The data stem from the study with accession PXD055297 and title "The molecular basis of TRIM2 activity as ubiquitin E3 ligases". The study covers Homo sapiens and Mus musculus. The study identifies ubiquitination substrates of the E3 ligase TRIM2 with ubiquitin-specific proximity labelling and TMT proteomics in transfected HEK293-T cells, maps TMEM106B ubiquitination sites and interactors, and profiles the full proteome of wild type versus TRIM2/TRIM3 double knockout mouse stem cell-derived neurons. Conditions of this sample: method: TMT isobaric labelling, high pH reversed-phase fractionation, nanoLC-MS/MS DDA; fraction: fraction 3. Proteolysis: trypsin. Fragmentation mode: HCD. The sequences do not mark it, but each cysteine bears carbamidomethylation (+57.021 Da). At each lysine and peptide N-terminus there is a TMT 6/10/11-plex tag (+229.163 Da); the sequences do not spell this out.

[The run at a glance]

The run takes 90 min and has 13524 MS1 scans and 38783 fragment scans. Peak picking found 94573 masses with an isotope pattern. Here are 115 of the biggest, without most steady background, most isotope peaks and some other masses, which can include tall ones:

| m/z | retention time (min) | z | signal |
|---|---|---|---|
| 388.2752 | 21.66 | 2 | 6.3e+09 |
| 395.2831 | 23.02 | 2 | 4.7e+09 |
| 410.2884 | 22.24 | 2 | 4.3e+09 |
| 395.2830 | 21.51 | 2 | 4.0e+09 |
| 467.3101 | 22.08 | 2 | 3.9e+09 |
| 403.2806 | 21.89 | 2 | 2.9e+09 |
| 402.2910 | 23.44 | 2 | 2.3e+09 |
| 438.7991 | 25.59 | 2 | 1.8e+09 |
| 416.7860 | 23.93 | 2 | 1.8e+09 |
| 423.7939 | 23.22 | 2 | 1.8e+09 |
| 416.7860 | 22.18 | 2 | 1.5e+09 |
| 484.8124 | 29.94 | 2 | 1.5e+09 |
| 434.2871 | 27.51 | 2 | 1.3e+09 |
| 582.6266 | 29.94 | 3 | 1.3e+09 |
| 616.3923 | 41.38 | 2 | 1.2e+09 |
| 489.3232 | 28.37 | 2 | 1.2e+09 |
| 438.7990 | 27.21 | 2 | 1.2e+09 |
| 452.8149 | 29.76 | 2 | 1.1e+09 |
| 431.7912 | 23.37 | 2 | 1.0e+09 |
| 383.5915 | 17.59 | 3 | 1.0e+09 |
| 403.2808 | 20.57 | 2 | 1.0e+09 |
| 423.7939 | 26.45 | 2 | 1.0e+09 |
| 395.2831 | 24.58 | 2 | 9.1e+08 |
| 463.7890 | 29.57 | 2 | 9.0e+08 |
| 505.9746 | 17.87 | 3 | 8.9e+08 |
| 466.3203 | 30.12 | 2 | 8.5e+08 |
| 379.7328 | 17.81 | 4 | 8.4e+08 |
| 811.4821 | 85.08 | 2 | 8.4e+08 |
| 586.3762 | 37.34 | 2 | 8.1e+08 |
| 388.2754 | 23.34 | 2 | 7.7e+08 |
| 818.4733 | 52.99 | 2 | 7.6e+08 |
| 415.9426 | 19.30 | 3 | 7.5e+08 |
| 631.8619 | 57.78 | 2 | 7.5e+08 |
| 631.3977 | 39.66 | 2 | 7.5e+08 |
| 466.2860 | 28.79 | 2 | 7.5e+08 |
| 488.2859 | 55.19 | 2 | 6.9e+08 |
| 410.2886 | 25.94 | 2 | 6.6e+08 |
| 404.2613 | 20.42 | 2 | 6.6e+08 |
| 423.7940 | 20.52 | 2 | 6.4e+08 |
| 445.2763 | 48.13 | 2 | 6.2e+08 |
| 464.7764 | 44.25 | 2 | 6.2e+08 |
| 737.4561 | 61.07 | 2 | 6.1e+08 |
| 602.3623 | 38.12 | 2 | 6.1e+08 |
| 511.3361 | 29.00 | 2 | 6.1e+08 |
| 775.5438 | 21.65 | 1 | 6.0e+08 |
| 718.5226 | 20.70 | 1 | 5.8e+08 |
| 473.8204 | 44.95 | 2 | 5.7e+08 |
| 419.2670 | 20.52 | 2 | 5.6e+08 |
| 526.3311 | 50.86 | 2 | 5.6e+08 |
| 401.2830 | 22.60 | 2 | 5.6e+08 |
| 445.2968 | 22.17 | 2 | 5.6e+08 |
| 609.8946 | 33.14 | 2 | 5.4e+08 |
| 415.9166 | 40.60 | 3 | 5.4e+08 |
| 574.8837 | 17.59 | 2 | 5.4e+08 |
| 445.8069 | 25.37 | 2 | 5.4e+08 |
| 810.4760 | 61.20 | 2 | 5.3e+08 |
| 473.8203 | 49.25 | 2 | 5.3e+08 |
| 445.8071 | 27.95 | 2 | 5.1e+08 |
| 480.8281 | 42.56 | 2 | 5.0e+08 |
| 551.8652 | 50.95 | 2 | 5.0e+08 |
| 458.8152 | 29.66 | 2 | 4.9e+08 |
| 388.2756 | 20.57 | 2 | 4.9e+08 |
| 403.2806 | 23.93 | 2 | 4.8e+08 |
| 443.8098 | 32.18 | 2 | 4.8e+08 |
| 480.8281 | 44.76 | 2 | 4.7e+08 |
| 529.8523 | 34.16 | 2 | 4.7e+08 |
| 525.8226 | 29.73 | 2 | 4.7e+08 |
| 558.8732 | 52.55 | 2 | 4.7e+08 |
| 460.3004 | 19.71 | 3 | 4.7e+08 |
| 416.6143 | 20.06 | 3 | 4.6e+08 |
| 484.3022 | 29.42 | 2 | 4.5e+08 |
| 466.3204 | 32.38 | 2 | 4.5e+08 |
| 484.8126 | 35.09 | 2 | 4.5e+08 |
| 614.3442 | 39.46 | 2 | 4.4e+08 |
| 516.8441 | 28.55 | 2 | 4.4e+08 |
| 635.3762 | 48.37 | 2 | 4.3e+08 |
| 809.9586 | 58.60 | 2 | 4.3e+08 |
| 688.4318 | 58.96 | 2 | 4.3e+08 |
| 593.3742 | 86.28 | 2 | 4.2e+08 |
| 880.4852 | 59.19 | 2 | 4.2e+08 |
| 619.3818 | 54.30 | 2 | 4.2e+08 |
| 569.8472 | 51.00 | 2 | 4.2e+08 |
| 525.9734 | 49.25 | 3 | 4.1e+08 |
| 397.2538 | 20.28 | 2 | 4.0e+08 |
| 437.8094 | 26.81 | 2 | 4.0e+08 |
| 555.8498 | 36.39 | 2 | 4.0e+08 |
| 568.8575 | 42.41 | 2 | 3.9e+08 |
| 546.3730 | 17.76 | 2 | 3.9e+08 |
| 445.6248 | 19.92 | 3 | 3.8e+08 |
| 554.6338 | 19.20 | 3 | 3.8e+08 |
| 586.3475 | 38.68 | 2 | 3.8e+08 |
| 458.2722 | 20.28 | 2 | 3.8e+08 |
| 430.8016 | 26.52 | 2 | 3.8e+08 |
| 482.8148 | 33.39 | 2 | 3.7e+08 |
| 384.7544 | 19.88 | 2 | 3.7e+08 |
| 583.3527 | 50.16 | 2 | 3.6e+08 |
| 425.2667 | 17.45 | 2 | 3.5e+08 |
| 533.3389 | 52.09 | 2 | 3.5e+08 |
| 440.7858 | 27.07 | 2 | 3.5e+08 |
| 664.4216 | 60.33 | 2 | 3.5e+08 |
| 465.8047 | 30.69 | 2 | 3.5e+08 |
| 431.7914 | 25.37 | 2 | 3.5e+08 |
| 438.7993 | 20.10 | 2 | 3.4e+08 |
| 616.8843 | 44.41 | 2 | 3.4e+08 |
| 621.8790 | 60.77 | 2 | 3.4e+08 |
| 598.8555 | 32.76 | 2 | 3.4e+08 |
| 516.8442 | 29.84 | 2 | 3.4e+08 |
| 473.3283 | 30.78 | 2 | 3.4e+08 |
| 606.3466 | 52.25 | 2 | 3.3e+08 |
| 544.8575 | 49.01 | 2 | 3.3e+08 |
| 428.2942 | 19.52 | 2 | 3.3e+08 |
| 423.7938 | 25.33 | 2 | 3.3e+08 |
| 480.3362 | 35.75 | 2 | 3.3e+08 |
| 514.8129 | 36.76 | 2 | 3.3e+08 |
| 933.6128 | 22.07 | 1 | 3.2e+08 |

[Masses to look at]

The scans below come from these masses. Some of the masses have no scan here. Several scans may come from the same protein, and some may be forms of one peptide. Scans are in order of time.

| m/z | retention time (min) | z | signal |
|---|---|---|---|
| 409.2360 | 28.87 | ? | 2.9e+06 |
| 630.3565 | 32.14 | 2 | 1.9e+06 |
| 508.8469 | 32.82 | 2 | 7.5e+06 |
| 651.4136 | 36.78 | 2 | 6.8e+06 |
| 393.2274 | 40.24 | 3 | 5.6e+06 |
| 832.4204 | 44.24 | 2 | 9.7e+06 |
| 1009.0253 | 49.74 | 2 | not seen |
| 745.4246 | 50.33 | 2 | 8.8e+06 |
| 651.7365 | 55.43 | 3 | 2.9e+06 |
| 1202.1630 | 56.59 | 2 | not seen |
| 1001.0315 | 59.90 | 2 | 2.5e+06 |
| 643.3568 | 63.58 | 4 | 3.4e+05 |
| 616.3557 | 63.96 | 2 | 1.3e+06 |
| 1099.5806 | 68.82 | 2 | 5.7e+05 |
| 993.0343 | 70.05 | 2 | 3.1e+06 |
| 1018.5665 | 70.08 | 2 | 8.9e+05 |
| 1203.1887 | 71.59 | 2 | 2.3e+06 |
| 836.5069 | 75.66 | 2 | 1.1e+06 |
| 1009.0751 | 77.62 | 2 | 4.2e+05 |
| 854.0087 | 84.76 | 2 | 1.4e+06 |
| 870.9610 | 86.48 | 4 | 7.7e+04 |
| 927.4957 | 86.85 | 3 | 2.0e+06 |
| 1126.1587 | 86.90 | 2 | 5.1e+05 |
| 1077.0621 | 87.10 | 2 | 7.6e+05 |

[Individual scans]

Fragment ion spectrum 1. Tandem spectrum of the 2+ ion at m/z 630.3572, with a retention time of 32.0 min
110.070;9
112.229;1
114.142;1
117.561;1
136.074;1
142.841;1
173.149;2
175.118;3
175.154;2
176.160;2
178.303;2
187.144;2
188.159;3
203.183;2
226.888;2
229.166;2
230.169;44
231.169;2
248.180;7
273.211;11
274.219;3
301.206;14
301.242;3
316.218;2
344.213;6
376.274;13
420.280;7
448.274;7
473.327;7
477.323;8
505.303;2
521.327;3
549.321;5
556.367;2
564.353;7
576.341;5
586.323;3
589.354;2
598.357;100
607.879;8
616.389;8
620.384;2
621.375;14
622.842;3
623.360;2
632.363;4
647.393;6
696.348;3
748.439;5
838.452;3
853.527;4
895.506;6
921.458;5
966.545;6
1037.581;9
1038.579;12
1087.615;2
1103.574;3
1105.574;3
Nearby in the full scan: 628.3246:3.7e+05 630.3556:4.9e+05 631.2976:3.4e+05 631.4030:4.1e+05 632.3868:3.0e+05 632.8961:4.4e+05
Candidate: AFTM(+15.99)STK - 0.99
Protein: NPC intracellular cholesterol transporter 1 (Npc1, O35604)
What each peak is: 230.17 (whole tag); 273.21 (a1); 301.21 (b1); 376.27 (y1); 420.28 (a2); 448.27 (b2); 477.32 (y2); 521.33 (a3); 549.32 (b3); 564.35 (y3); 598.36 (precursor-CH4SO²⁺); 647.39 (y4-CH4SO); 748.44 (y5-CH4SO); 895.51 (y6-CH4SO)

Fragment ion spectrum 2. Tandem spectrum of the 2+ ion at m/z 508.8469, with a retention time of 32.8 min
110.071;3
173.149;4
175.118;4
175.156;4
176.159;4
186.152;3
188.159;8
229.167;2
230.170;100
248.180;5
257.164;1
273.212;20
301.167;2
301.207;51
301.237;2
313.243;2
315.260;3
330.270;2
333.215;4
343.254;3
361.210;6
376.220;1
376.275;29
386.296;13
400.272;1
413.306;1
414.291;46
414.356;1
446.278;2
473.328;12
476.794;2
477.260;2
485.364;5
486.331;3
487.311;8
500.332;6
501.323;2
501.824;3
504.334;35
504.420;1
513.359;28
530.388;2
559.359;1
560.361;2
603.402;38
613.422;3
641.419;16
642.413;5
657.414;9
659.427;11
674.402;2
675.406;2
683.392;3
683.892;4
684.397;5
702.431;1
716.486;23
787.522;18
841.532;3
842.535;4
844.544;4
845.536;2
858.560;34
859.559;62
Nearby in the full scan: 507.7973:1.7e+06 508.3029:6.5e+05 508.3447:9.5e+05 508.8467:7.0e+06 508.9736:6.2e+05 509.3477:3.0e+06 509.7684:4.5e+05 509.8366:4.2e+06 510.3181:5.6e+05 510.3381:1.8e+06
Candidate: no reliable match

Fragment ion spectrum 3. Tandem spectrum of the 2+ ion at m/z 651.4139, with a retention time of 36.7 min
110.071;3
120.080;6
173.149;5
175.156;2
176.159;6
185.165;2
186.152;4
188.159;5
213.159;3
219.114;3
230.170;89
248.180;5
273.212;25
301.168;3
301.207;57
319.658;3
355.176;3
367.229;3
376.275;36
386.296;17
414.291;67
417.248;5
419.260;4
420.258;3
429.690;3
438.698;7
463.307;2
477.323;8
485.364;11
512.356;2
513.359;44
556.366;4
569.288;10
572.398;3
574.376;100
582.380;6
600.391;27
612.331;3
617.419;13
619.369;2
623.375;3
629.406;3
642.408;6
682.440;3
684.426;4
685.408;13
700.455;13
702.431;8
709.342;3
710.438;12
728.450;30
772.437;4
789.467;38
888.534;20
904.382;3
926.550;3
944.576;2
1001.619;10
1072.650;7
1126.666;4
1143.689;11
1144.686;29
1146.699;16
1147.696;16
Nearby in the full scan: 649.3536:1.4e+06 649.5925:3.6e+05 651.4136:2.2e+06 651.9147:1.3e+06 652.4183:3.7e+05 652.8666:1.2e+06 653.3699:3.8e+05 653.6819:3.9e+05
Candidate: ALVSQPTK - 0.99
Protein: Collagen alpha-1(XIV) chain (Col14a1, Q80X19)
What each peak is: 185.17 (LV-CO internal); 213.16 (LV internal); 230.17 (whole tag); 273.21 (a1); 301.21 (b1); 376.28 (y1); 386.30 (a2); 414.29 (b2); 477.32 (y2); 485.36 (a3); 513.36 (b3); 556.37 (y3-H2O); 572.40 (a4); 574.38 (y3); 582.38 (b4-H2O); 600.39 (b4); 642.41 (precursor-H2O²⁺); 684.43 (y4-H2O); 685.41 (y4-NH3); 700.46 (a5); 702.43 (y4); 710.44 (b5-H2O); 728.45 (b5); 772.44 (y5-NH3); 789.47 (y5); 888.53 (y6); 926.55 (b7); 1001.62 (y7)

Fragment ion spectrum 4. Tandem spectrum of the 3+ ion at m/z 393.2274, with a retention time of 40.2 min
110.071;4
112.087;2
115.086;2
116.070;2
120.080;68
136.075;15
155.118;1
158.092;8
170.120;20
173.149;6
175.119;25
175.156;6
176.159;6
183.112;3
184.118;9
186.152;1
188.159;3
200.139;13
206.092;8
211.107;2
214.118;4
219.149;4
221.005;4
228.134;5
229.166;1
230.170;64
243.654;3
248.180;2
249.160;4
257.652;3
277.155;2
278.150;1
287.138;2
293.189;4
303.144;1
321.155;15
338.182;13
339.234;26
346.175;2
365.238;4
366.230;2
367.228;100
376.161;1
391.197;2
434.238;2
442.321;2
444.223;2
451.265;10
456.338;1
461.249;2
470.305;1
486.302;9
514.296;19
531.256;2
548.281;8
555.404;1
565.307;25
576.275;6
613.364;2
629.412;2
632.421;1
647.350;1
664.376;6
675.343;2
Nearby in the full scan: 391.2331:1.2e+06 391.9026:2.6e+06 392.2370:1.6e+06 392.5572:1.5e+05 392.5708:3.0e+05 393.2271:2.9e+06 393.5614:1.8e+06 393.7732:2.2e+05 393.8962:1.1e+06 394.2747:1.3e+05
Candidate: HFVNLYR - 0.99
Protein: 2-oxoglutarate and iron-dependent oxygenase domain-containing protein 3 (Ogfod3, Q9D136)
What each peak is: 110.07 (immonium H); 112.09 (immonium R-NH3); 120.08 (immonium F); 136.08 (immonium Y); 158.09 (y1-NH3); 175.12 (y1); 184.12 (b1²⁺); 200.14 (NL-CO internal); 214.12 (VN internal); 228.13 (NL internal); 230.17 (whole tag); 249.16 (LY-CO internal); 257.65 (b2²⁺); 277.16 (LY internal); 321.16 (y2-NH3); 338.18 (y2); 339.23 (a1); 367.23 (b1); 391.20 (NLY internal); 434.24 (y3-NH3); 451.27 (y3); 486.30 (a2); 514.30 (b2); 548.28 (y4-NH3); 565.31 (y4); 613.36 (b3); 647.35 (y5-NH3); 664.38 (y5)

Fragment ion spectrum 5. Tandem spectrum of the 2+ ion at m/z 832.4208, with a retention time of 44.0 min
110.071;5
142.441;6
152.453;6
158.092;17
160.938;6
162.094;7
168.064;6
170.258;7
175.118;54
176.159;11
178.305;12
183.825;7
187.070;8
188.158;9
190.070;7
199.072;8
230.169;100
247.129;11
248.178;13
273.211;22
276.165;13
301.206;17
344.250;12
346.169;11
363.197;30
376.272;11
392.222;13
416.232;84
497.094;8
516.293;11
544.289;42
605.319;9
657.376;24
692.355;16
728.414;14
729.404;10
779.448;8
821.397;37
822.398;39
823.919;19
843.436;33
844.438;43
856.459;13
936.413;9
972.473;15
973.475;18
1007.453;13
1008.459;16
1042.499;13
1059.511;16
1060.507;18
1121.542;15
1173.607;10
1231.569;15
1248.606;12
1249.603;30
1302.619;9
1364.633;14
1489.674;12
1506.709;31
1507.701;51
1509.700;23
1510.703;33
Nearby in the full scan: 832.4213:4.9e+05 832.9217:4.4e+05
Candidate: ADQLADESLESTR - 0.99
Protein: Synaptosomal-associated protein 25 (Snap25, P60879)
What each peak is: 158.09 (y1-NH3); 175.12 (y1); 187.07 (AD internal); 230.17 (whole tag); 273.21 (a1); 276.17 (y2); 301.21 (b1); 346.17 (y3-NH3); 363.20 (y3); 416.23 (b2); 516.29 (a3); 544.29 (b3); 605.32 (y5); 657.38 (b4); 692.36 (y6); 728.41 (b5); 821.40 (y7); 843.44 (b6); 936.41 (y8); 972.47 (b7); 973.48 (b7 M+1); 1007.45 (y9); 1008.46 (y9 M+1); 1059.51 (b8); 1060.51 (b8 M+1); 1231.57 (y11-NH3); 1248.61 (y11)

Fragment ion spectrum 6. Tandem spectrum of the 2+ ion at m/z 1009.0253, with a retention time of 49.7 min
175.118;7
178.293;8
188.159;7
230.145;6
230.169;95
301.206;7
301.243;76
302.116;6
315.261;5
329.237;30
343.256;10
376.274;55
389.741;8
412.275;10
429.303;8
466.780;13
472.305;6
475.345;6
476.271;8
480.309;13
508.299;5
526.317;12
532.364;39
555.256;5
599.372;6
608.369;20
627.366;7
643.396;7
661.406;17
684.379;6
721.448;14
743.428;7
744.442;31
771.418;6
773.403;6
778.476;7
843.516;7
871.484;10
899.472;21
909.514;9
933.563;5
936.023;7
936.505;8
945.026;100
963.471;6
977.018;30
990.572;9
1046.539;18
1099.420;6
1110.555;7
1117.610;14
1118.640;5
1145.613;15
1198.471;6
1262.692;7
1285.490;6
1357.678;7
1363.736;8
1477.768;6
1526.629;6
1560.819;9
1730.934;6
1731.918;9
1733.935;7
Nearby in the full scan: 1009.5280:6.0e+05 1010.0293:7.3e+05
Candidate: VM(+15.99)NTGSQFVM(+15.99)EGVK - 0.99
Protein: Sec1 family domain-containing protein 1 (Scfd1, Q8BRF7)
What each peak is: 230.17 (whole tag); 301.24 (a1); 329.24 (b1); 376.27 (y1); 412.28 (b2-CH4SO); 475.35 (y2); 476.27 (b2); 526.32 (b3-CH4SO); 532.36 (y3); 627.37 (b4-CH4SO); 643.40 (y4-H2O); 661.41 (y4); 744.44 (y5-CH4SO); 771.42 (b6-CH4SO); 843.52 (y6-CH4SO); 899.47 (b7-CH4SO); 963.47 (b7); 1046.54 (b8-CH4SO); 1118.64 (y8-CH4SO); 1145.61 (b9-CH4SO); 1262.69 (y10-CH4SO); 1363.74 (y11-CH4SO)

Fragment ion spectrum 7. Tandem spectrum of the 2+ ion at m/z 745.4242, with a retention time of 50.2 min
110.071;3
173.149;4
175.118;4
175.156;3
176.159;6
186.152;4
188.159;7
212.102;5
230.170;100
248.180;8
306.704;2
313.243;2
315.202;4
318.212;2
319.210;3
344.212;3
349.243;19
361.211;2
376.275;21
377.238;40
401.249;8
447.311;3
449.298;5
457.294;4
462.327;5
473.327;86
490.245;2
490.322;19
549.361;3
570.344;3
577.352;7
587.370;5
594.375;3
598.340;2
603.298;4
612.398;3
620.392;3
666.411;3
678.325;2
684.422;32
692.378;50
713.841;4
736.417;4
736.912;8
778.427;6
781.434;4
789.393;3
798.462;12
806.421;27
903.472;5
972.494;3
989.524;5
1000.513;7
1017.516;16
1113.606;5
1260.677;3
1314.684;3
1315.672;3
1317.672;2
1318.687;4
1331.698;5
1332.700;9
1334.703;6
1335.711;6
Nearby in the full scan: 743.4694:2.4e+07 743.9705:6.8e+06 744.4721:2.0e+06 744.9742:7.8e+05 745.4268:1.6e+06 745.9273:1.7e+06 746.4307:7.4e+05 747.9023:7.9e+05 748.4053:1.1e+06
Candidate: FLSDNPNPK - 0.99
Protein: NPC intracellular cholesterol transporter 1 (Npc1, O35604)
What each peak is: 212.10 (NP internal); 230.17 (whole tag); 349.24 (a1); 376.28 (y1); 377.24 (b1); 462.33 (a2); 473.33 (y2); 490.32 (b2); 549.36 (a3); 570.34 (y3-NH3); 577.35 (b3); 587.37 (y3); 666.41 (y4-H2O); 684.42 (y4); 692.38 (b4); 736.42 (precursor-H2O²⁺); 736.91 (precursor-NH3²⁺); 778.43 (a5); 781.43 (y5-NH3); 789.39 (b5-NH3); 798.46 (y5); 806.42 (b5); 903.47 (b6); 989.52 (a7); 1000.51 (y7); 1017.52 (b7); 1113.61 (y8)

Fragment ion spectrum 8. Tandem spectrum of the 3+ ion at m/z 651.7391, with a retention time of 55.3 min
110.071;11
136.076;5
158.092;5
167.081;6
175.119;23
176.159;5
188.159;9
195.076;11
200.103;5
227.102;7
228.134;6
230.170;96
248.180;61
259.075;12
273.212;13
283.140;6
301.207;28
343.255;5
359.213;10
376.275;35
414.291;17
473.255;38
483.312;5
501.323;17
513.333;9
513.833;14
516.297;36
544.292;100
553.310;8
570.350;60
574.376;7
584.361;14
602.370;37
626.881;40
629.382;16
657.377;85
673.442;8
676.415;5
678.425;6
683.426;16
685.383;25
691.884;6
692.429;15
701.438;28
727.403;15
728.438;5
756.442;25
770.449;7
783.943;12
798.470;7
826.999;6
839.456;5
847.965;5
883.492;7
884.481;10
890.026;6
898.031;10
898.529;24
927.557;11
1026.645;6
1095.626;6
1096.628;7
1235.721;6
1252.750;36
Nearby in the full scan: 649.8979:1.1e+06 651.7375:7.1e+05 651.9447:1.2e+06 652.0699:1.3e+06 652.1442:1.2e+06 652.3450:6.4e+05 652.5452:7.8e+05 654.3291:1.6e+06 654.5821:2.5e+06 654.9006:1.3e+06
Candidate: ALSTVPEVKPQGLR - 0.90
Protein: NK-tumor recognition protein (Nktr, P30415)
What each peak is: 158.09 (y1-NH3); 175.12 (y1); 230.17 (whole tag); 273.21 (a1); 283.14 (PQG internal); 301.21 (b1); 414.29 (b2); 483.31 (b3-H2O); 501.32 (b3); 513.83 (y7²⁺); 553.31 (y5-NH3); 574.38 (a4); 584.36 (b4-H2O); 602.37 (b4); 626.88 (y9²⁺); 673.44 (a5); 676.42 (y10²⁺); 683.43 (b5-H2O); 692.43 (b9²⁺); 701.44 (b5); 770.45 (y12²⁺); 827.00 (y13²⁺); 1235.72 (y9-NH3); 1252.75 (y9)

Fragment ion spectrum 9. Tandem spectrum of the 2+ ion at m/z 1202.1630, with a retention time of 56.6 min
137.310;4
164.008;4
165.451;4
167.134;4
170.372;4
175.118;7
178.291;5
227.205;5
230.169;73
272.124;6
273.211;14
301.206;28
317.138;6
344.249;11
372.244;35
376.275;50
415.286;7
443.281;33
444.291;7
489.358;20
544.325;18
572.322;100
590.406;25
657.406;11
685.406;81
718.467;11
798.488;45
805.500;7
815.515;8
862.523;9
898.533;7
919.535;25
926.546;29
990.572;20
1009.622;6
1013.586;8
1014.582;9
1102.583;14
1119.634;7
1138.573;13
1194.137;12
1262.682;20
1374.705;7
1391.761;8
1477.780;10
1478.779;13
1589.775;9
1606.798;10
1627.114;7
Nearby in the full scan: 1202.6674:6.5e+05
Candidate: AAAELLQSQGSQAGGSQTLK - 0.99
Protein: Septin-6 (Septin6, Q9R1T4)
What each peak is: 230.17 (whole tag); 272.12 (AAE internal); 273.21 (a1); 301.21 (b1); 344.25 (a2); 372.24 (b2); 376.28 (y1); 415.29 (a3); 443.28 (b3); 489.36 (y2); 544.33 (a4); 572.32 (b4); 590.41 (y3); 685.41 (b5); 718.47 (y4); 798.49 (b6); 805.50 (y5); 862.52 (y6); 919.54 (y7); 926.55 (b7); 990.57 (y8); 1013.59 (b8); 1014.58 (b8 M+1); 1262.68 (y11); 1477.78 (y13); 1478.78 (y13 M+1)

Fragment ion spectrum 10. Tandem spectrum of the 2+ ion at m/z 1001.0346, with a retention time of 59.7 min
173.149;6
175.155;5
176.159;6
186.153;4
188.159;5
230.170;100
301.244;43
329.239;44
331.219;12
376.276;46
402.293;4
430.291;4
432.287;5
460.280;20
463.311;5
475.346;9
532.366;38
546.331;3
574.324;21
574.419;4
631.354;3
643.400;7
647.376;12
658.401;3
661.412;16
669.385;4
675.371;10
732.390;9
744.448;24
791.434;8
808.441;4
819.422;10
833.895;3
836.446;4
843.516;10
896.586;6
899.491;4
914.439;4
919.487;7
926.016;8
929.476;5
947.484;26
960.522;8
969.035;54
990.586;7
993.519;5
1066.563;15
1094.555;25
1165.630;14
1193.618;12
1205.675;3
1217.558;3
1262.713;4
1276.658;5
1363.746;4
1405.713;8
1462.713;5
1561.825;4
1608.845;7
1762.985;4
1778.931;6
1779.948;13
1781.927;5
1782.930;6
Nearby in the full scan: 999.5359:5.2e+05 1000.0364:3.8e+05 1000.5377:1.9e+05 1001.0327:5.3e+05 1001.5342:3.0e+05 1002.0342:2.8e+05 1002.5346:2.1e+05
Relative to scan 6, this peptide measures about 15.98 Da lighter. Shared peaks include scan 6's b1, y1, y2, y3 and y4. Shifted by that mass: that scan's b2 to 460.28, b7 to 947.48.
Candidate: VMNTGSQFVM(+15.99)EGVK - 0.99
Protein: Sec1 family domain-containing protein 1 (Scfd1, Q8BRF7)
What each peak is: 230.17 (whole tag); 301.24 (a1); 329.24 (b1); 376.28 (y1); 432.29 (a2); 460.28 (b2); 475.35 (y2); 532.37 (y3); 546.33 (a3); 574.32 (b3); 643.40 (y4-H2O); 647.38 (a4); 661.41 (y4); 675.37 (b4); 732.39 (b5); 744.45 (y5-CH4SO); 791.43 (a6); 808.44 (y5); 819.42 (b6); 843.52 (y6-CH4SO); 919.49 (a7); 929.48 (b7-H2O); 947.48 (b7); 969.04 (precursor-CH4SO²⁺); 990.59 (y7-CH4SO); 1066.56 (a8); 1094.56 (b8); 1165.63 (a9); 1193.62 (b9); 1205.68 (y9-CH4SO); 1276.66 (b10-CH4SO); 1363.75 (y11-CH4SO); 1462.71 (b12-CH4SO)

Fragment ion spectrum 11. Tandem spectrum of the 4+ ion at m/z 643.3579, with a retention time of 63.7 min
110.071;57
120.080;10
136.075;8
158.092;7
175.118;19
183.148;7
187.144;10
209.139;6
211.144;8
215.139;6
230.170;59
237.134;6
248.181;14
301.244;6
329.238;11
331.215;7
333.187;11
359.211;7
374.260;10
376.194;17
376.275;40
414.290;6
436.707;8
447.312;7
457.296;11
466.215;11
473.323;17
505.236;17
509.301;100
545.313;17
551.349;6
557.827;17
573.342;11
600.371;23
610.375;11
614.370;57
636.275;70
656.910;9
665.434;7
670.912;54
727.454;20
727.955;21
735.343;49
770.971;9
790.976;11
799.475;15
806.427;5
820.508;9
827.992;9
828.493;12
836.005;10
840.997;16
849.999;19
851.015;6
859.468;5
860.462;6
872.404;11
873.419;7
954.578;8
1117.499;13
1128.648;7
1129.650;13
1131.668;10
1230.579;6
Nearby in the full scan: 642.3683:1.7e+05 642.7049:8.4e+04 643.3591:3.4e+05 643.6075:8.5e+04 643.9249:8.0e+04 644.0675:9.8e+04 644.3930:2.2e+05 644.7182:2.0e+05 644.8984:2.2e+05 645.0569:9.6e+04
Candidate: SLDKDPLLLSGTHVMEGSGR - 0.99
Protein: Plasma membrane calcium-transporting ATPase 1 (Atp2b1, G5E829)
What each peak is: 110.07 (immonium H); 158.09 (y1-NH3); 175.12 (y1); 183.15 (PL-CO internal); 209.14 (HV-CO internal); 211.14 (PL internal); 230.17 (whole tag); 237.13 (HV internal); 376.19 (y4); 436.71 (y8²⁺); 505.24 (y5); 509.30 (b5²⁺); 545.31 (b3); 557.83 (b6²⁺); 614.37 (b7²⁺); 636.28 (y6); 670.91 (b8²⁺); 727.45 (b9²⁺); 727.96 (b9²⁺ M+1); 735.34 (y7); 770.97 (b10²⁺); 790.98 (b11-NH3²⁺); 799.48 (b11²⁺); 841.00 (b12-H2O²⁺); 850.00 (b12²⁺); 872.40 (y8); 1117.50 (y11); 1230.58 (y12)

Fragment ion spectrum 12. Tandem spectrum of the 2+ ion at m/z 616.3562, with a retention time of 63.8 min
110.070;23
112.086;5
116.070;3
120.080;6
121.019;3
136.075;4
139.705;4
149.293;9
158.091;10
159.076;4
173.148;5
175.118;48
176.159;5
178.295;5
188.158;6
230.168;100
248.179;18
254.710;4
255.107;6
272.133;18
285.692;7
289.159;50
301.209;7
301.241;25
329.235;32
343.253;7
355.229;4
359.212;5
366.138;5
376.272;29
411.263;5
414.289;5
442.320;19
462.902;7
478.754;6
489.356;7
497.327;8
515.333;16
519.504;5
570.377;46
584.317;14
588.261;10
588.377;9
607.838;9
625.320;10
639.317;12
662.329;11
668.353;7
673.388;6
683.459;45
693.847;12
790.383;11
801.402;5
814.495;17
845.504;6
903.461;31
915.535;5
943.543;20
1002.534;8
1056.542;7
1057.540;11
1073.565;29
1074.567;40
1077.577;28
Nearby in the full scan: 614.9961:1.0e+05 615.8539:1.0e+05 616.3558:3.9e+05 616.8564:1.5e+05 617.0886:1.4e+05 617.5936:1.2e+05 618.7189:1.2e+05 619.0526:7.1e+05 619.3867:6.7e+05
Candidate: VLQLMENR - 0.99
Protein: Slit homolog 2 protein (Slit2, Q9R1B9)
What each peak is: 112.09 (immonium R-NH3); 158.09 (y1-NH3); 175.12 (y1); 230.17 (whole tag); 272.13 (y2-NH3); 289.16 (y2); 301.24 (a1); 329.24 (b1); 355.23 (LQL internal); 442.32 (b2); 570.38 (b3); 607.84 (precursor-NH3²⁺); 662.33 (y5); 683.46 (b4); 790.38 (y6); 814.50 (b5); 903.46 (y7); 943.54 (b6)

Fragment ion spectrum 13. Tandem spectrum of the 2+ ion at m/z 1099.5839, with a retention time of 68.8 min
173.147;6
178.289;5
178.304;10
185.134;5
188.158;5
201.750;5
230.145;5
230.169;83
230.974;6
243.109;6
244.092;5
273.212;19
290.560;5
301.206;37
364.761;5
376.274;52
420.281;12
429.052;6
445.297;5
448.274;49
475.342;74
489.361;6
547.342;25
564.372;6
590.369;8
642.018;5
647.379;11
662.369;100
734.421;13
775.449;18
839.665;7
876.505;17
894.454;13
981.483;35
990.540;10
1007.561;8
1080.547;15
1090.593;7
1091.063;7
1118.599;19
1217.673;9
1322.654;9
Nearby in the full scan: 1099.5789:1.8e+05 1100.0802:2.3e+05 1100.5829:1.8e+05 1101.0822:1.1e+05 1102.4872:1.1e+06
Candidate: AFVDLTNQVSCSGDVK - 0.99
Protein: Phosphoacetylglucosamine mutase (Pgm3, Q9CYR6)
What each peak is: 230.17 (whole tag); 243.11 (NQ internal); 273.21 (a1); 301.21 (b1); 376.27 (y1); 420.28 (a2); 448.27 (b2); 475.34 (y2); 547.34 (b3); 590.37 (y3); 662.37 (b4); 734.42 (y5); 775.45 (b5); 876.51 (b6); 894.45 (y6); 981.48 (y7); 990.54 (b7); 1080.55 (y8); 1091.06 (precursor-NH3²⁺); 1118.60 (b8); 1217.67 (b9); 1322.65 (y10)

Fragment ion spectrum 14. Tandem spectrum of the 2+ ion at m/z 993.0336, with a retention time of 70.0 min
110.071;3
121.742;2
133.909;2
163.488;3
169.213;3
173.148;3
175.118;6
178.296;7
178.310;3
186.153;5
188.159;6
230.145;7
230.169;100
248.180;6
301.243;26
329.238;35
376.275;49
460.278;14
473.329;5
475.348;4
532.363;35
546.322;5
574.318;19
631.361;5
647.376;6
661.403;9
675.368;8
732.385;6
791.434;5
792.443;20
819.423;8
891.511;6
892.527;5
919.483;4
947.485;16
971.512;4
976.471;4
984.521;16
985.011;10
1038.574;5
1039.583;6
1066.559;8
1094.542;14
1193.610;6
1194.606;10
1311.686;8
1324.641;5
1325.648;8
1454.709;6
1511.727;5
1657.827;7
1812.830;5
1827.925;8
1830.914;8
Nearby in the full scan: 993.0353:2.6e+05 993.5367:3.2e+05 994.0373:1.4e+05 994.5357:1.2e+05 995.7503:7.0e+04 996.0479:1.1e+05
Compared with scan 10, this peptide measures about 16.00 Da lighter. The peaks in common include scan 10's b6, b7, b8, b9, y1, y2, y3 and y4. Shifted by that mass: that scan's y5 to 792.44.
Candidate: VMNTGSQFVMEGVK - 0.99
Protein: Sec1 family domain-containing protein 1 (Scfd1, Q8BRF7)
What each peak is: 230.17 (whole tag); 301.24 (a1); 329.24 (b1); 376.28 (y1); 460.28 (b2); 475.35 (y2); 532.36 (y3); 546.32 (a3); 574.32 (b3); 661.40 (y4); 675.37 (b4); 732.39 (b5); 792.44 (y5); 819.42 (b6); 891.51 (y6); 919.48 (a7); 947.49 (b7); 984.52 (precursor-NH3²⁺); 1038.57 (y7); 1039.58 (y7 M+1); 1094.54 (b8); 1193.61 (b9); 1324.64 (b10); 1325.65 (b10 M+1)

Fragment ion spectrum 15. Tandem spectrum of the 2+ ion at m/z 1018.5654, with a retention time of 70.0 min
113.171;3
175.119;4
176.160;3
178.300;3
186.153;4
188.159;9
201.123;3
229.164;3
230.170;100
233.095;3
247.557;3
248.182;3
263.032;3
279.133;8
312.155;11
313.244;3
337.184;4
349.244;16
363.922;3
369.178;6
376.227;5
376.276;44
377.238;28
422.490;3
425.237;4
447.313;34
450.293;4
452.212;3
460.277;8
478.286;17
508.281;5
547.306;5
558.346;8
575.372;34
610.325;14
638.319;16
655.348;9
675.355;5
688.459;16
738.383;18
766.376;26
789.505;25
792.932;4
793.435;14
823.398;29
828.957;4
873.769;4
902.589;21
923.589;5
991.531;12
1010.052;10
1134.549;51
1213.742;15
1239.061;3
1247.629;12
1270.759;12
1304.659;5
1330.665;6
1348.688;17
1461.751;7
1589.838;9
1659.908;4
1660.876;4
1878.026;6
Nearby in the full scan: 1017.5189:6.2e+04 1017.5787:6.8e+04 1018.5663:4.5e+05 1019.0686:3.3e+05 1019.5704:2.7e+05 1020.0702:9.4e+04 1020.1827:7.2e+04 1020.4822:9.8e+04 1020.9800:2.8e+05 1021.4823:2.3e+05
Candidate: FTCQGPVDITIQAK - 0.99
Protein: Slit homolog 2 protein (Slit2, Q9R1B9)
What each peak is: 230.17 (whole tag); 312.16 (PVD internal); 349.24 (a1); 369.18 (GPVD internal); 376.28 (y1); 377.24 (b1); 425.24 (PVDI internal); 447.31 (y2); 450.29 (a2); 460.28 (b2-H2O); 478.29 (b2); 558.35 (y3-NH3); 575.37 (y3); 610.33 (a3); 638.32 (b3); 688.46 (y4); 738.38 (a4); 766.38 (b4); 789.51 (y5); 823.40 (b5); 902.59 (y6); 1010.05 (precursor-NH3²⁺); 1134.55 (b8); 1213.74 (y9); 1247.63 (b9); 1270.76 (y10); 1330.67 (b10-H2O); 1348.69 (b10); 1461.75 (b11); 1589.84 (b12); 1659.91 (y13); 1660.88 (b13)

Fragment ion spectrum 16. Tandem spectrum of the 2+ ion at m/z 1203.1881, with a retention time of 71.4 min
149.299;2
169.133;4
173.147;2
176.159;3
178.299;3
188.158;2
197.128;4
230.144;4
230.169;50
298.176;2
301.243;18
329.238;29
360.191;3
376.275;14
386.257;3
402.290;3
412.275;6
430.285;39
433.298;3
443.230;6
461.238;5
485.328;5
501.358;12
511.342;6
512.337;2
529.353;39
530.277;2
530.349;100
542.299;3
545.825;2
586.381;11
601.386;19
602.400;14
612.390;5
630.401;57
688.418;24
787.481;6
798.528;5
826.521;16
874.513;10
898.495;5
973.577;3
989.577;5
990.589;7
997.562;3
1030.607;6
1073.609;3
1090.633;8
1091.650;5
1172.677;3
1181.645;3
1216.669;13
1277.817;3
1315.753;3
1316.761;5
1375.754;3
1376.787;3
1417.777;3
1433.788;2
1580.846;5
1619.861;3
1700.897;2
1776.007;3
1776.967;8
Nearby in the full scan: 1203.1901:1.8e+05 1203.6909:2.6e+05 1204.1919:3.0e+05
Candidate: VTVTPVYTVGEGVSVSAPGK - 0.99
Protein: Collagen alpha-1(XIV) chain (Col14a1, Q80X19)
What each peak is: 169.13 (PV-CO internal); 197.13 (PV internal); 230.17 (whole tag); 298.18 (VTP internal); 301.24 (a1); 329.24 (b1); 360.19 (PVY internal); 376.28 (y1); 402.29 (a2); 412.28 (b2-H2O); 430.29 (b2); 433.30 (y2); 461.24 (TPVY internal); 501.36 (a3); 511.34 (b3-H2O); 512.34 (y3-H2O); 529.35 (b3); 530.35 (y3); 601.39 (y4); 612.39 (b4-H2O); 630.40 (b4); 688.42 (y5); 787.48 (y6); 798.53 (a6); 826.52 (b6); 874.51 (y7); 973.58 (y8); 989.58 (b7); 990.59 (b7 M+1); 1030.61 (y9); 1090.63 (b8); 1216.67 (y11); 1375.75 (b11)

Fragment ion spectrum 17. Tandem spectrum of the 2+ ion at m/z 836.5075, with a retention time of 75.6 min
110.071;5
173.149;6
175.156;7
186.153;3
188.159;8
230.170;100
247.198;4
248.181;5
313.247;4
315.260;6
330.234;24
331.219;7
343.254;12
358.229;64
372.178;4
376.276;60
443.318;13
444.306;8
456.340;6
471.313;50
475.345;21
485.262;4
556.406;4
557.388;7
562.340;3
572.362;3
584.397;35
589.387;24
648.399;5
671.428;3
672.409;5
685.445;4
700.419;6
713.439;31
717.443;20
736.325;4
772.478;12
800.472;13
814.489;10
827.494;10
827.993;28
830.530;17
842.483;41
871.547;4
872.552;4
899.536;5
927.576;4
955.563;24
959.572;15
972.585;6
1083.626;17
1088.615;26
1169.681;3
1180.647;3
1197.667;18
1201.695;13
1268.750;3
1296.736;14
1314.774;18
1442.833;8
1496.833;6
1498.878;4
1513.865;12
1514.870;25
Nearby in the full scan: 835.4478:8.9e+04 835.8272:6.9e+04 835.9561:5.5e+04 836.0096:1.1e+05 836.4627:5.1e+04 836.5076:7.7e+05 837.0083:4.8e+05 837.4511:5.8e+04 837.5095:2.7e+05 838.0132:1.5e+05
Candidate: QLIEELQNVK - 0.99
Protein: Syntaxin-binding protein 4 (Stxbp4, Q9WV89)
What each peak is: 230.17 (whole tag); 330.23 (a1); 358.23 (b1); 372.18 (IEE internal); 376.28 (y1); 443.32 (a2); 471.31 (b2); 475.35 (y2); 485.26 (LIEE internal); 556.41 (a3); 572.36 (y3-NH3); 584.40 (b3); 589.39 (y3); 685.45 (a4); 700.42 (y4-NH3); 713.44 (b4); 717.44 (y4); 814.49 (a5); 827.49 (precursor-H2O²⁺); 827.99 (precursor-NH3²⁺); 830.53 (y5); 842.48 (b5); 927.58 (a6); 955.56 (b6); 959.57 (y6); 1083.63 (b7); 1088.62 (y7); 1180.65 (b8-NH3); 1197.67 (b8); 1201.70 (y8); 1296.74 (b9); 1314.77 (y9)

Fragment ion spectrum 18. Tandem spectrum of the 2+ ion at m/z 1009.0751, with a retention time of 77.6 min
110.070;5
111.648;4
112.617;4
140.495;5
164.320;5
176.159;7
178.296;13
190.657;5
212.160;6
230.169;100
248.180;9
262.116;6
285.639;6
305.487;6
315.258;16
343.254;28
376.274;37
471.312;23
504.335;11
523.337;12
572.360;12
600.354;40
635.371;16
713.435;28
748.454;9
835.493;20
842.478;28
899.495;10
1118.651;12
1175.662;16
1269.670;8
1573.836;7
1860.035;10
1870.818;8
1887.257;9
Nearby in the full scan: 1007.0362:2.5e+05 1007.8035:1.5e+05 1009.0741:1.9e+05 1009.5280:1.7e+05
Candidate: LQELEGPSVSIMQK - 0.99
Protein: Collagen alpha-1(XIV) chain (Col14a1, Q80X19)
What each peak is: 230.17 (whole tag); 315.26 (a1); 343.25 (b1); 376.27 (y1); 471.31 (b2); 504.34 (y2); 572.36 (a3); 600.35 (b3); 635.37 (y3); 713.44 (b4); 748.45 (y4); 835.49 (y5); 842.48 (b5); 899.50 (b6); 1118.65 (y8); 1175.66 (y9); 1269.67 (b10)

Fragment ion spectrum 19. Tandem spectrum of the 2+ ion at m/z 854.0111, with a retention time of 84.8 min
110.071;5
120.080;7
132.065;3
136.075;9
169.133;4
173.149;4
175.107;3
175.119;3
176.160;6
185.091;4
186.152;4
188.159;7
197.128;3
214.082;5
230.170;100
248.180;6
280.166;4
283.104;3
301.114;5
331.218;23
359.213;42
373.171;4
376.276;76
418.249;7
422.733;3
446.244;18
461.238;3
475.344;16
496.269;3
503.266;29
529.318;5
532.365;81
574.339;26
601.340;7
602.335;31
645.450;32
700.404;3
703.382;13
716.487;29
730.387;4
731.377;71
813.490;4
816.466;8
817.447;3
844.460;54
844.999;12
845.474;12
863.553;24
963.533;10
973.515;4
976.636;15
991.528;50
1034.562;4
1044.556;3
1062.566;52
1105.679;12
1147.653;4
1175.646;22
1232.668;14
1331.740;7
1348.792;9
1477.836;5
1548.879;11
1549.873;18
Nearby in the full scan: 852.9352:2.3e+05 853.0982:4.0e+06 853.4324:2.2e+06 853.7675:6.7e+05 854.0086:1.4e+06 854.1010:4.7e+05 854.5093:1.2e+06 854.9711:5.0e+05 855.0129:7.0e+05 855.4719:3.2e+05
Candidate: ESGVELFAIGVK - 0.99
Protein: Collagen alpha-1(XIV) chain (Col14a1, Q80X19)
What each peak is: 120.08 (immonium F); 230.17 (whole tag); 331.22 (a1); 359.21 (b1); 373.17 (SGVE internal); 376.28 (y1); 418.25 (a2); 446.24 (b2); 461.24 (ELFA internal); 475.34 (y2); 503.27 (b3); 532.37 (y3); 574.34 (a4); 602.34 (b4); 645.45 (y4); 703.38 (a5); 716.49 (y5); 731.38 (b5); 816.47 (a6); 844.46 (b6); 845.00 (precursor-H2O²⁺); 863.55 (y6); 963.53 (a7); 973.52 (b7-H2O); 976.64 (y7); 991.53 (b7); 1044.56 (b8-H2O); 1062.57 (b8); 1105.68 (y8); 1147.65 (a9); 1175.65 (b9); 1232.67 (b10); 1331.74 (b11); 1348.79 (y11)

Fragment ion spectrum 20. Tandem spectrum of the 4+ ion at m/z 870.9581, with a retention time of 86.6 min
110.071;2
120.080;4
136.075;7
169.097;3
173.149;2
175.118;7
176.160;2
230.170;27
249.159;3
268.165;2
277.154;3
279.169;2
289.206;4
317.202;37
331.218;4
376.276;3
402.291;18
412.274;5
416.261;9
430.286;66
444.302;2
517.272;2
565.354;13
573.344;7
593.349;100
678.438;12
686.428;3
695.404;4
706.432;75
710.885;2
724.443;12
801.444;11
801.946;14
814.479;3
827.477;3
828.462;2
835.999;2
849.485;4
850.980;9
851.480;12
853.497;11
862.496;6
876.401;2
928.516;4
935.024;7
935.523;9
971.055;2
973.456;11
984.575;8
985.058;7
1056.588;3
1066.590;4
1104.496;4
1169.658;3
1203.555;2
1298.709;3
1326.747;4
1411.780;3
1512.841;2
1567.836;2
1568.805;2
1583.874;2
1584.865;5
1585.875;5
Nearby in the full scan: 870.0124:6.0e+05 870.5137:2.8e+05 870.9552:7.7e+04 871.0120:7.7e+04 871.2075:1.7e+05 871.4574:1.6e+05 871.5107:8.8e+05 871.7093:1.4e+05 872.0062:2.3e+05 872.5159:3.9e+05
Candidate: LLLHSDRDPIPDVPAVYFVMPTEENIDR - 0.90
Protein: Sec1 family domain-containing protein 1 (Scfd1, Q8BRF7)
What each peak is: 110.07 (immonium H); 120.08 (immonium F); 136.08 (immonium Y); 175.12 (y1); 230.17 (whole tag); 517.27 (y4); 695.40 (b10²⁺); 801.44 (b12²⁺); 801.95 (b12²⁺ M+1); 850.98 (b13²⁺); 851.48 (b13²⁺ M+1); 876.40 (y7); 935.02 (b15²⁺); 935.52 (b15²⁺ M+1); 973.46 (y8); 1104.50 (y9); 1203.56 (y10); 1583.87 (b12-H2O); 1584.87 (b12-NH3); 1585.88 (b12-NH3 M+1)

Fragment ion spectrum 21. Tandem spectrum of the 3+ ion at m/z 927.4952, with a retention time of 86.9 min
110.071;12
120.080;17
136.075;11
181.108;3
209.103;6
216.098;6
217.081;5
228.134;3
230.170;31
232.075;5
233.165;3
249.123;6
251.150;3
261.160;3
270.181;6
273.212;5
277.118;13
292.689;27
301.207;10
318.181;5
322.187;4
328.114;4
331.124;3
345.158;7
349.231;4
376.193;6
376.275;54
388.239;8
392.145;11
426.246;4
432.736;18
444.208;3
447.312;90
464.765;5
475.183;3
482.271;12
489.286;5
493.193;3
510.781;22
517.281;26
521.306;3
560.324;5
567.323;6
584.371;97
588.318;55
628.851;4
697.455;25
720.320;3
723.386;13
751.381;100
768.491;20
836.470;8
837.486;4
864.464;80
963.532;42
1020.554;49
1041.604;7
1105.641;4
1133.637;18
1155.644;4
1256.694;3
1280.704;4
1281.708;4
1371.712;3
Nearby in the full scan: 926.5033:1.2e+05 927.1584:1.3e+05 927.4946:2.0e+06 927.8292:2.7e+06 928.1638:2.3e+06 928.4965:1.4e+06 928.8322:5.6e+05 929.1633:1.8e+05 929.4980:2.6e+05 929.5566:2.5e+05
Candidate: ASEAYLVGLFEDTNLCAIHAK - 0.99
Protein: Histone H3.3 (H3-3a, P84244) (or a close relative)
What each peak is: 110.07 (immonium H); 120.08 (immonium F); 136.08 (immonium Y); 181.11 (HA-CO internal); 209.10 (HA internal); 216.10 (TN internal); 217.08 (SE internal); 228.13 (NL internal); 230.17 (whole tag); 232.08 (CA internal); 233.17 (LF-CO internal); 249.12 (FE-CO internal); 251.15 (IH internal); 261.16 (LF internal); 270.18 (LVG internal); 273.21 (a1); 277.12 (FE internal); 292.69 (y3²⁺); 301.21 (b1); 318.18 (GLF internal); 322.19 (AIH internal); 331.12 (DTN internal); 345.16 (LCA internal); 349.23 (y4²⁺); 376.28 (y1); 388.24 (b2); 392.15 (FED internal); 444.21 (DTNL internal); 447.31 (y2); 464.77 (y6²⁺); 489.29 (a3); 493.19 (FEDT internal); 517.28 (b3); 521.31 (y7²⁺); 560.32 (a4); 584.37 (y3); 588.32 (b4); 628.85 (y9²⁺); 697.46 (y4); 723.39 (a5); 751.38 (b5); 768.49 (y5); 836.47 (a6); 864.46 (b6); 963.53 (b7); 1020.55 (b8); 1041.60 (y7); 1105.64 (a9); 1133.64 (b9); 1155.64 (y8); 1256.69 (y9); 1280.70 (b10); 1281.71 (b10 M+1); 1371.71 (y10)

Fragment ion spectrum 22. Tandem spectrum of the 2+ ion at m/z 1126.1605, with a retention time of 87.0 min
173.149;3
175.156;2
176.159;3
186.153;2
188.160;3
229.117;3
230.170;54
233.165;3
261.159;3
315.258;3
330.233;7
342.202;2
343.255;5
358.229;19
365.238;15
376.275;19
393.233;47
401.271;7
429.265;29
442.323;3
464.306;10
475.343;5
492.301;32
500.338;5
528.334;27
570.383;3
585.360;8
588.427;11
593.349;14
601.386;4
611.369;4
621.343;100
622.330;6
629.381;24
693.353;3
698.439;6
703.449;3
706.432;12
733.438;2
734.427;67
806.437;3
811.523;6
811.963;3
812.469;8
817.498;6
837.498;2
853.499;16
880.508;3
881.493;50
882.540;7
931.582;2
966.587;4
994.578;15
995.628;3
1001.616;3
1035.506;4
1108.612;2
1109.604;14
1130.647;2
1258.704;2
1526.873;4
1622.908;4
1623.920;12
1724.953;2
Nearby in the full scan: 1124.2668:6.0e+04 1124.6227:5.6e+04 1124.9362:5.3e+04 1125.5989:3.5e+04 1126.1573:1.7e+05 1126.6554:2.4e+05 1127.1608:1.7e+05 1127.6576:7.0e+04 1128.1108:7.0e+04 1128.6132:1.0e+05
Candidate: QAVTPPGLQEAINDLVK - 0.99
Protein: Phosphoacetylglucosamine mutase (Pgm3, Q9CYR6)
What each peak is: 230.17 (whole tag); 330.23 (a1); 358.23 (b1); 376.28 (y1); 401.27 (a2); 429.27 (b2); 475.34 (y2); 500.34 (a3); 528.33 (b3); 588.43 (y3); 601.39 (a4); 611.37 (b4-H2O); 621.34 (y9-NH3²⁺); 629.38 (b4); 703.45 (y4); 811.96 (y13²⁺); 817.50 (y5); 880.51 (b7); 1001.62 (y7)

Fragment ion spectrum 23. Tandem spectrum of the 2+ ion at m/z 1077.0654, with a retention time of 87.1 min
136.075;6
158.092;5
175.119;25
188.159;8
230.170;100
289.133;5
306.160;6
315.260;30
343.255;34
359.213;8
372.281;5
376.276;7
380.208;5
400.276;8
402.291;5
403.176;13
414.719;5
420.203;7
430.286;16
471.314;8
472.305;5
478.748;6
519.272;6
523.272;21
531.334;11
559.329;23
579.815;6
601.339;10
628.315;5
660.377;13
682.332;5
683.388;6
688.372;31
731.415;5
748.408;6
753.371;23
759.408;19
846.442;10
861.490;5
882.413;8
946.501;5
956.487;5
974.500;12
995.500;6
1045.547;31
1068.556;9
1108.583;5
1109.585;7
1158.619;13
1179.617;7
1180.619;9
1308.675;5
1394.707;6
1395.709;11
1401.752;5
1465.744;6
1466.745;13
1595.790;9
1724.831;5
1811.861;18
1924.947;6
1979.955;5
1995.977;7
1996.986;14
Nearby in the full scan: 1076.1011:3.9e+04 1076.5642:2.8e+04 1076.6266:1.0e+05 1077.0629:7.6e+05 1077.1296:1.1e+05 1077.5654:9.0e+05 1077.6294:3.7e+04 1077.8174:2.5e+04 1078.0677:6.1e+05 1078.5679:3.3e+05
Candidate: LSEEASQALIEAYVNMR - 0.90
Protein: DNA replication licensing factor MCM4 (Mcm4, P49717)
What each peak is: 136.08 (immonium Y); 158.09 (y1-NH3); 175.12 (y1); 230.17 (whole tag); 289.13 (y2-NH3); 306.16 (y2); 315.26 (a1); 343.26 (b1); 402.29 (a2); 403.18 (y3-NH3); 420.20 (y3); 430.29 (b2); 519.27 (y4); 531.33 (a3); 559.33 (b3); 660.38 (a4); 682.33 (y5); 688.37 (b4); 731.42 (a5); 753.37 (y6); 759.41 (b5); 846.44 (b6); 882.41 (y7); 946.50 (a7); 956.49 (b7-H2O); 974.50 (b7); 995.50 (y8); 1068.56 (precursor-NH3²⁺); 1108.58 (y9); 1109.59 (y9 M+1); 1158.62 (b9); 1179.62 (y10); 1180.62 (y10 M+1); 1394.71 (y12); 1465.74 (y13)

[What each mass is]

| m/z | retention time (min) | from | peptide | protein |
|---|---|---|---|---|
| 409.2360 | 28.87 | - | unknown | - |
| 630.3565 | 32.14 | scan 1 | AFTM(+15.99)STK | Npc1 |
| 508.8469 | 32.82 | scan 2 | unknown | - |
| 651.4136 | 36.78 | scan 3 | ALVSQPTK | Col14a1 |
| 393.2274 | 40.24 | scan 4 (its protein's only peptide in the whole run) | HFVNLYR | Ogfod3 (rests on one peptide) |
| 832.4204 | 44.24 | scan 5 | ADQLADESLESTR | Snap25 |
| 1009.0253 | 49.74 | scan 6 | VM(+15.99)NTGSQFVM(+15.99)EGVK | Scfd1 |
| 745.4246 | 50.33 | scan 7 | FLSDNPNPK | Npc1 |
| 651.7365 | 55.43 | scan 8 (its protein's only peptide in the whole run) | ALSTVPEVKPQGLR | Nktr (rests on one peptide) |
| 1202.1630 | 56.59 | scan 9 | AAAELLQSQGSQAGGSQTLK | Septin6 |
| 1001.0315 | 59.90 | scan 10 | VMNTGSQFVM(+15.99)EGVK | Scfd1 |
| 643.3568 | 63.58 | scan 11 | SLDKDPLLLSGTHVMEGSGR | Atp2b1 |
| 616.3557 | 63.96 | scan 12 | VLQLMENR | Slit2 |
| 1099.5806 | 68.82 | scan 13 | AFVDLTNQVSCSGDVK | Pgm3 |
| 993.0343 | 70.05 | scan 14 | VMNTGSQFVMEGVK | Scfd1 |
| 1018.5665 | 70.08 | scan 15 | FTCQGPVDITIQAK | Slit2 |
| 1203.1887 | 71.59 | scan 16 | VTVTPVYTVGEGVSVSAPGK | Col14a1 |
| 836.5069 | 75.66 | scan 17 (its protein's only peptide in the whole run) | QLIEELQNVK | Stxbp4 (rests on one peptide) |
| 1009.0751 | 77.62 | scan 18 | LQELEGPSVSIMQK | Col14a1 |
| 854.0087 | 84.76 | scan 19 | ESGVELFAIGVK | Col14a1 |
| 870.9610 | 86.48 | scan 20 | LLLHSDRDPIPDVPAVYFVMPTEENIDR | Scfd1 |
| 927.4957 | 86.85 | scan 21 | ASEAYLVGLFEDTNLCAIHAK | H3-3a (or a close relative) |
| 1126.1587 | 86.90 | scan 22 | QAVTPPGLQEAINDLVK | Pgm3 |
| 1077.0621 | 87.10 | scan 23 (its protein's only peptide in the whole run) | LSEEASQALIEAYVNMR | Mcm4 (rests on one peptide) |

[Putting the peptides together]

- Scans 1 and 7: 2 peptides of NPC intracellular cholesterol transporter 1 (Npc1, O35604). These scans cover residues 1002-1010 and 1173-1179 of its 1277 residues.
- Scans 3, 16, 18 and 19: 4 peptides of Collagen alpha-1(XIV) chain (Col14a1, Q80X19). These scans cover residues 285-296, 807-826, 992-1005 and 1269-1276 of its 1797 residues.
- Scans 6, 10, 14 and 20: 2 peptides of Sec1 family domain-containing protein 1 (Scfd1, Q8BRF7). These scans cover residues 71-98 and 520-533 of its 639 residues.
- Scans 12 and 15: 2 peptides of Slit homolog 2 protein (Slit2, Q9R1B9). These scans cover residues 83-90 and 897-910 of its 1521 residues.
- Scans 13 and 22: 2 peptides of Phosphoacetylglucosamine mutase (Pgm3, Q9CYR6). These scans cover residues 190-205 and 470-486 of its 542 residues.